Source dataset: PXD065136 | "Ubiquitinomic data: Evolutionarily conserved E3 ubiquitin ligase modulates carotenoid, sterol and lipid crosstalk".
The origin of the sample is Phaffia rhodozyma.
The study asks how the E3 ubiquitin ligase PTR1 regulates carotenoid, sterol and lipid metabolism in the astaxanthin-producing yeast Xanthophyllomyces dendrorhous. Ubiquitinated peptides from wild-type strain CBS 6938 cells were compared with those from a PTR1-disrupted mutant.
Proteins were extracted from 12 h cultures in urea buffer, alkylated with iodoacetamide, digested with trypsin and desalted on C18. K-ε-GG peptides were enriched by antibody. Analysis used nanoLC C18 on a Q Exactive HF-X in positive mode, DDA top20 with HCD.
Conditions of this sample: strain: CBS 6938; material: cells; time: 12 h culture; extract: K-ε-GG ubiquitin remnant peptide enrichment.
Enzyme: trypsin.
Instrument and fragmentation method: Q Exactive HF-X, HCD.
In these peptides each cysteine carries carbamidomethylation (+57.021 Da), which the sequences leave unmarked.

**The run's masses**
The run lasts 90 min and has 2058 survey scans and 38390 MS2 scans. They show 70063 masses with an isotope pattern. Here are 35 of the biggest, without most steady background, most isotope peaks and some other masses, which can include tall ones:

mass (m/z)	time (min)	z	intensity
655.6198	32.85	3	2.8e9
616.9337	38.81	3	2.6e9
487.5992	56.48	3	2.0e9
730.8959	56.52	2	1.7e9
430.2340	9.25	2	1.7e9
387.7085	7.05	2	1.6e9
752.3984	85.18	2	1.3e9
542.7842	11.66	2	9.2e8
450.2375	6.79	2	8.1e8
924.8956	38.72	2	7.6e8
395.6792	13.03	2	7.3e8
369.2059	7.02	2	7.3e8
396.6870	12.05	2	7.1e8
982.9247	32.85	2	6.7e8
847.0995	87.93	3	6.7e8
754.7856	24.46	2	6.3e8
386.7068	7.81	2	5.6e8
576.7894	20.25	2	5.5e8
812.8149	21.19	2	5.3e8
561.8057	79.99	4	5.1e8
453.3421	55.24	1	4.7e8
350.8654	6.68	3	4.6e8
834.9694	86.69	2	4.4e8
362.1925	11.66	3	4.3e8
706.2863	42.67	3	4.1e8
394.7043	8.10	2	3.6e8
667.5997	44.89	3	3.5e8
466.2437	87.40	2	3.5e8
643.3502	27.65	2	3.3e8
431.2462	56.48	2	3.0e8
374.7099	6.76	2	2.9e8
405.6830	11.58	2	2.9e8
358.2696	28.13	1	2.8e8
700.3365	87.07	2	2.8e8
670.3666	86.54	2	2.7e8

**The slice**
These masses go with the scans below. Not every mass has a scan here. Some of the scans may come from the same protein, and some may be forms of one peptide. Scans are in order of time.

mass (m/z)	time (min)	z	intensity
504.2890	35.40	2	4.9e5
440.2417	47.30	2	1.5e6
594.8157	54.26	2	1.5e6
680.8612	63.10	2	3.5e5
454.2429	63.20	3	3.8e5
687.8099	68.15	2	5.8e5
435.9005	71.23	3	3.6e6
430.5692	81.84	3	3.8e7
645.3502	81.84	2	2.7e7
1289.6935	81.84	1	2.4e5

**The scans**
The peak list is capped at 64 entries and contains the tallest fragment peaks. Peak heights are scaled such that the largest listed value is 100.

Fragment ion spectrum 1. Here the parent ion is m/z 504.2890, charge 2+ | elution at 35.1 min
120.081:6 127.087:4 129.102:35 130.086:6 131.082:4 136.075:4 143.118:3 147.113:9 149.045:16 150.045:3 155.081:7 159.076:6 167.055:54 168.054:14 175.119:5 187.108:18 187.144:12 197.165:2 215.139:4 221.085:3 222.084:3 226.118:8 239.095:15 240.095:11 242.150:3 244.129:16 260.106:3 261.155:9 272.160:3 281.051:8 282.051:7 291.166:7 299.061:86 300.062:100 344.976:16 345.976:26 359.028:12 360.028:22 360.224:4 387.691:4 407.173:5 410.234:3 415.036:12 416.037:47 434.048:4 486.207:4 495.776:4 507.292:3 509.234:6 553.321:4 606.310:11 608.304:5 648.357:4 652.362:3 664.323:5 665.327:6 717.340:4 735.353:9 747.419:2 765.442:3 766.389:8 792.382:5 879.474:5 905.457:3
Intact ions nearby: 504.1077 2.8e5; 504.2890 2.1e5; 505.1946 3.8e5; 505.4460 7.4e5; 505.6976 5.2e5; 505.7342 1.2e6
Proposed sequence: KLCVFVNK, high
From: Elongation factor Tu (A0A0F7SMP1, Phaffia rhodozyma)
Peak annotations:
- 120.081: immonium F
- 129.102: y1-H2O
- 130.086: y1-NH3
- 147.113: y1
- 244.129: y2-NH3
- 261.155: y2
- 360.224: y3
- 495.776: precursor-NH3^2+
- 507.292: y4
- 648.357: b5
- 747.419: b6
- 766.389: y6
- 879.474: y7

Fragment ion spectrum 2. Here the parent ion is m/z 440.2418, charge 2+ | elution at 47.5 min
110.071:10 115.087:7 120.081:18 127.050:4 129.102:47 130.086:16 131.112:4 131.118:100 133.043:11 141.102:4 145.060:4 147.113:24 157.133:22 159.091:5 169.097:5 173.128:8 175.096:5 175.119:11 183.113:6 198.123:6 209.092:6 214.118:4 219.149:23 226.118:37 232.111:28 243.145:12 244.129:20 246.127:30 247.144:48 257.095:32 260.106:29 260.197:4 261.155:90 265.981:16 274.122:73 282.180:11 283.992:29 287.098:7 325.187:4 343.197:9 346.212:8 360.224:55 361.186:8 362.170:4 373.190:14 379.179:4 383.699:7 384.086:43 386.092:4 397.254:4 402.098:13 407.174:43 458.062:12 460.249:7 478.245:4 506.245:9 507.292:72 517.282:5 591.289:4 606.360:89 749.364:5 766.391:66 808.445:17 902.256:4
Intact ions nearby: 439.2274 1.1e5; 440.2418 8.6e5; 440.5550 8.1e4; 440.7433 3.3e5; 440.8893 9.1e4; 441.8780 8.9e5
Against scan 1, the neutral mass is about 128.09 Da lighter. Recurring here: scan 1's y1, y2, y3, y4 and y6.
Proposed sequence: LCVFVNK, very high
From: Elongation factor Tu (A0A0F7SMP1, Phaffia rhodozyma)
Peak annotations:
- 120.081: immonium F
- 129.102: y1-H2O
- 130.086: y1-NH3
- 133.043: immonium C(cam)
- 147.113: y1
- 214.118: internal VN
- 219.149: internal VF-CO
- 232.111: internal CV-CO
- 243.145: y2-H2O
- 244.129: y2-NH3
- 246.127: a2
- 247.144: internal VF
- 260.106: internal CV
- 261.155: y2
- 274.122: b2
- 343.197: y3-NH3
- 346.212: internal VFV
- 360.224: y3
- 361.186: internal FVN
- 373.190: b3
- 383.699: y6^2+
- 407.174: internal CVF
- 506.245: internal CVFV
- 507.292: y4
- 606.360: y5
- 749.364: y6-NH3
- 766.391: y6

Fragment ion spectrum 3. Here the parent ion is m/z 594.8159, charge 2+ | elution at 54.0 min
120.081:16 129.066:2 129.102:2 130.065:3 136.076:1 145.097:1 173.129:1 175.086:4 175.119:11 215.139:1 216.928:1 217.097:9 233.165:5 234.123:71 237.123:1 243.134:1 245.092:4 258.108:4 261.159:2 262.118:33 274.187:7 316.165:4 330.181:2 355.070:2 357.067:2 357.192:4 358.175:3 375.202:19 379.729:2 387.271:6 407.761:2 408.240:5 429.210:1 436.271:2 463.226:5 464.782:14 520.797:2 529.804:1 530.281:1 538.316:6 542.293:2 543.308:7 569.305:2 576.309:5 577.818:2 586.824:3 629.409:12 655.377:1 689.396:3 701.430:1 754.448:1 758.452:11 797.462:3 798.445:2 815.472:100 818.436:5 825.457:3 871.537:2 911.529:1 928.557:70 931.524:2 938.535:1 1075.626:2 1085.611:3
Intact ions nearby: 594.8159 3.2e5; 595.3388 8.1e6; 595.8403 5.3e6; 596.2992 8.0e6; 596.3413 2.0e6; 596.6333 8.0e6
Proposed sequence: GAEIEIIGSGSR, high
From: Elongation factor Tu (A0A0F7SMP1, Phaffia rhodozyma)
Peak annotations:
- 129.066: b2
- 175.119: y1
- 258.108: b3
- 463.226: y5
- 576.309: y6
- 689.396: y7
- 818.436: y8
- 931.524: y9

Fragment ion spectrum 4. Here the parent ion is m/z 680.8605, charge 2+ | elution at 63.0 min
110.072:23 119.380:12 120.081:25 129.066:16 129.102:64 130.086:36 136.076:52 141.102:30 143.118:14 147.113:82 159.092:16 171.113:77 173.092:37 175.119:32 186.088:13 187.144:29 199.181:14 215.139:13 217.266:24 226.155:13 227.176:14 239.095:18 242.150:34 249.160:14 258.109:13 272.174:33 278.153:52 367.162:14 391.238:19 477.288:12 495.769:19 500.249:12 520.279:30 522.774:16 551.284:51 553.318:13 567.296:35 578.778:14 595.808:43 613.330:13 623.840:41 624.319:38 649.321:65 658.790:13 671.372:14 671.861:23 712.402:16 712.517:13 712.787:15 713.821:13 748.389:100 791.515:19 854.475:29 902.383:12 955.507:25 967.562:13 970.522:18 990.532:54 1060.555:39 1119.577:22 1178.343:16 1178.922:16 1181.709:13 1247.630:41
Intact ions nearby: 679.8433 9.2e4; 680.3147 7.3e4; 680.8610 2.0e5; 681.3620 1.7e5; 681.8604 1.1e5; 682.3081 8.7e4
Proposed sequence: IGAEK(+114.04)VEELMK, very high
From: Elongation factor Tu (A0A0F7SMP1, Phaffia rhodozyma)
Peak annotations:
- 129.066: internal GA
- 129.102: y1-H2O
- 130.086: y1-NH3
- 143.118: a2
- 147.113: y1
- 171.113: b2
- 242.150: b3
- 258.109: internal GAE
- 278.153: y2
- 391.238: y3
- 495.769: y7^2+
- 500.249: internal GAEK(+114.04)
- 520.279: y4
- 551.284: y8-H2O^2+
- 595.808: y9^2+
- 613.330: b5
- 624.319: y10^2+
- 649.321: y5
- 671.861: precursor-H2O^2+
- 712.402: b6
- 748.389: y6
- 990.532: y7
- 1119.577: y8
- 1247.630: y10

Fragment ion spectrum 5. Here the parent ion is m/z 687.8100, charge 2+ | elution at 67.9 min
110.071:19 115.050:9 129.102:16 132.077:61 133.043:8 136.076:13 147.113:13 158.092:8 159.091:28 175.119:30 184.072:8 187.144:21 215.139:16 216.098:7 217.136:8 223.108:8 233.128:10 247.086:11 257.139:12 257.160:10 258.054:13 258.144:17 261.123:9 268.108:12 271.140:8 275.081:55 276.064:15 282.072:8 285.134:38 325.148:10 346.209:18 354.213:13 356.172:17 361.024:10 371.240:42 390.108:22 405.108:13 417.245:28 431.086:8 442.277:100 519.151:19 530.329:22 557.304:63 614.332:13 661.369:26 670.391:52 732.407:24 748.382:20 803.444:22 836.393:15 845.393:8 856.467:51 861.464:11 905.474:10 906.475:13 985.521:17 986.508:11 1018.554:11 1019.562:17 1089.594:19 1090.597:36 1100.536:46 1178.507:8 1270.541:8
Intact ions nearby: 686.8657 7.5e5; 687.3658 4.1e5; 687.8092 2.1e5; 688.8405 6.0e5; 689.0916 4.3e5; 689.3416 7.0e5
Proposed sequence: NCDEWLDAPVR, very high
From: Elongation factor Tu (A0A0F7SMP1, Phaffia rhodozyma)
Peak annotations:
- 133.043: immonium C(cam)
- 158.092: y1-NH3
- 159.091: immonium W
- 175.119: y1
- 247.086: a2
- 257.160: y2-NH3
- 258.054: b2-NH3
- 275.081: b2
- 276.064: internal CD
- 354.213: y3-NH3
- 371.240: y3
- 390.108: b3
- 405.108: internal CDE
- 442.277: y4
- 519.151: b4
- 557.304: y5
- 670.391: y6
- 856.467: y7
- 1100.536: y9

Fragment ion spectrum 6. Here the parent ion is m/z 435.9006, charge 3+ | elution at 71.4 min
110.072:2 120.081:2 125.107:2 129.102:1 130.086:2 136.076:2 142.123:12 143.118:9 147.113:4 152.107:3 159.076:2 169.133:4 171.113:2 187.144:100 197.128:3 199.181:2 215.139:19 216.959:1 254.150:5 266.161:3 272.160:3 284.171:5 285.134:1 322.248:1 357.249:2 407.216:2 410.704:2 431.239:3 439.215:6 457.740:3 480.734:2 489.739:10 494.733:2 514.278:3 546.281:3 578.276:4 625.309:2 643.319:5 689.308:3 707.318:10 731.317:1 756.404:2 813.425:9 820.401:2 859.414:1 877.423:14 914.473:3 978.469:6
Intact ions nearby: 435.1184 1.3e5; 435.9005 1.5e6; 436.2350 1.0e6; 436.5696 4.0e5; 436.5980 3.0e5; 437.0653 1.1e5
Proposed sequence: TILTGIEM(+15.99)FHK, very high
From: Elongation factor Tu (A0A0F7SMP1, Phaffia rhodozyma)
Peak annotations:
- 110.072: immonium H
- 120.081: immonium F
- 129.102: y1-H2O
- 130.086: y1-NH3
- 143.118: internal GI-CO
- 147.113: y1
- 159.076: internal TG
- 171.113: internal GI
- 187.144: a2
- 197.128: b2-H2O
- 215.139: b2
- 254.150: internal LTG-H2O
- 266.161: y2-H2O
- 272.160: internal LTG
- 284.171: y2
- 285.134: internal FH
- 407.216: y7-CH4SO^2+
- 410.704: y6^2+
- 431.239: y3
- 439.215: y7^2+
- 457.740: y8-CH4SO^2+
- 480.734: y8-H2O^2+
- 489.739: y8^2+
- 514.278: y4-CH4SO
- 546.281: y9^2+
- 578.276: y4
- 643.319: y5-CH4SO
- 689.308: y5-H2O
- 707.318: y5
- 756.404: y6-CH4SO
- 813.425: y7-CH4SO
- 820.401: y6
- 859.414: y7-H2O
- 877.423: y7
- 914.473: y8-CH4SO
- 978.469: y8

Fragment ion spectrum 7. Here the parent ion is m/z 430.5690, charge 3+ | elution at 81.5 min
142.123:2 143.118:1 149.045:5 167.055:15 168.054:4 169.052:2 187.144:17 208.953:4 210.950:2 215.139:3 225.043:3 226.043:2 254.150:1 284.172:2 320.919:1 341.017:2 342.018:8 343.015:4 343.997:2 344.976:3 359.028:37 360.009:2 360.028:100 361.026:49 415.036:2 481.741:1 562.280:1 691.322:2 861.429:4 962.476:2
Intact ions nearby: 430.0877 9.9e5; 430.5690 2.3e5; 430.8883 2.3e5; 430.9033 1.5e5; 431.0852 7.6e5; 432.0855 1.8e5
Relative to scan 6, this peptide measures about 15.99 Da lighter. Shared peaks include scan 6's b2 and y2. Shifted by that mass, divided by the ion's charge: that scan's y4 to 562.280, y5 to 691.322, y7 to 861.429, y8 to 962.476, y8^2+ to 481.741.
Proposed sequence: TILTGIEMFHK, high
From: Elongation factor Tu (A0A0F7SMP1, Phaffia rhodozyma)
Peak annotations:
- 187.144: a2
- 215.139: b2
- 284.172: y2
- 481.741: y8^2+
- 562.280: y4
- 691.322: y5
- 861.429: y7
- 962.476: y8

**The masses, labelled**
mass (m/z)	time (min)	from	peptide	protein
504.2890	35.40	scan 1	KLCVFVNK	Elongation factor Tu (A0A0F7SMP1)
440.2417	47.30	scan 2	LCVFVNK	Elongation factor Tu (A0A0F7SMP1)
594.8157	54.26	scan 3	GAEIEIIGSGSR	Elongation factor Tu (A0A0F7SMP1)
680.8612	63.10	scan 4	IGAEK(+114.04)VEELMK	Elongation factor Tu (A0A0F7SMP1)
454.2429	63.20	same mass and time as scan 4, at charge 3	IGAEK(+114.04)VEELMK	Elongation factor Tu (A0A0F7SMP1)
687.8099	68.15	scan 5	NCDEWLDAPVR	Elongation factor Tu (A0A0F7SMP1)
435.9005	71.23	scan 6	TILTGIEM(+15.99)FHK	Elongation factor Tu (A0A0F7SMP1)
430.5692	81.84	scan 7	TILTGIEMFHK	Elongation factor Tu (A0A0F7SMP1)
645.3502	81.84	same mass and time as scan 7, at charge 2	TILTGIEMFHK	Elongation factor Tu (A0A0F7SMP1)
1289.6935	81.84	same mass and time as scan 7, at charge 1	TILTGIEMFHK	Elongation factor Tu (A0A0F7SMP1)

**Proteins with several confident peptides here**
- Scans 1, 2, 3, 4, 5, 6 and 7: 6 peptides of Elongation factor Tu (A0A0F7SMP1, Phaffia rhodozyma). These scans cover residues 200-207, 256-277, 312-323 and 326-336 of its 482 residues.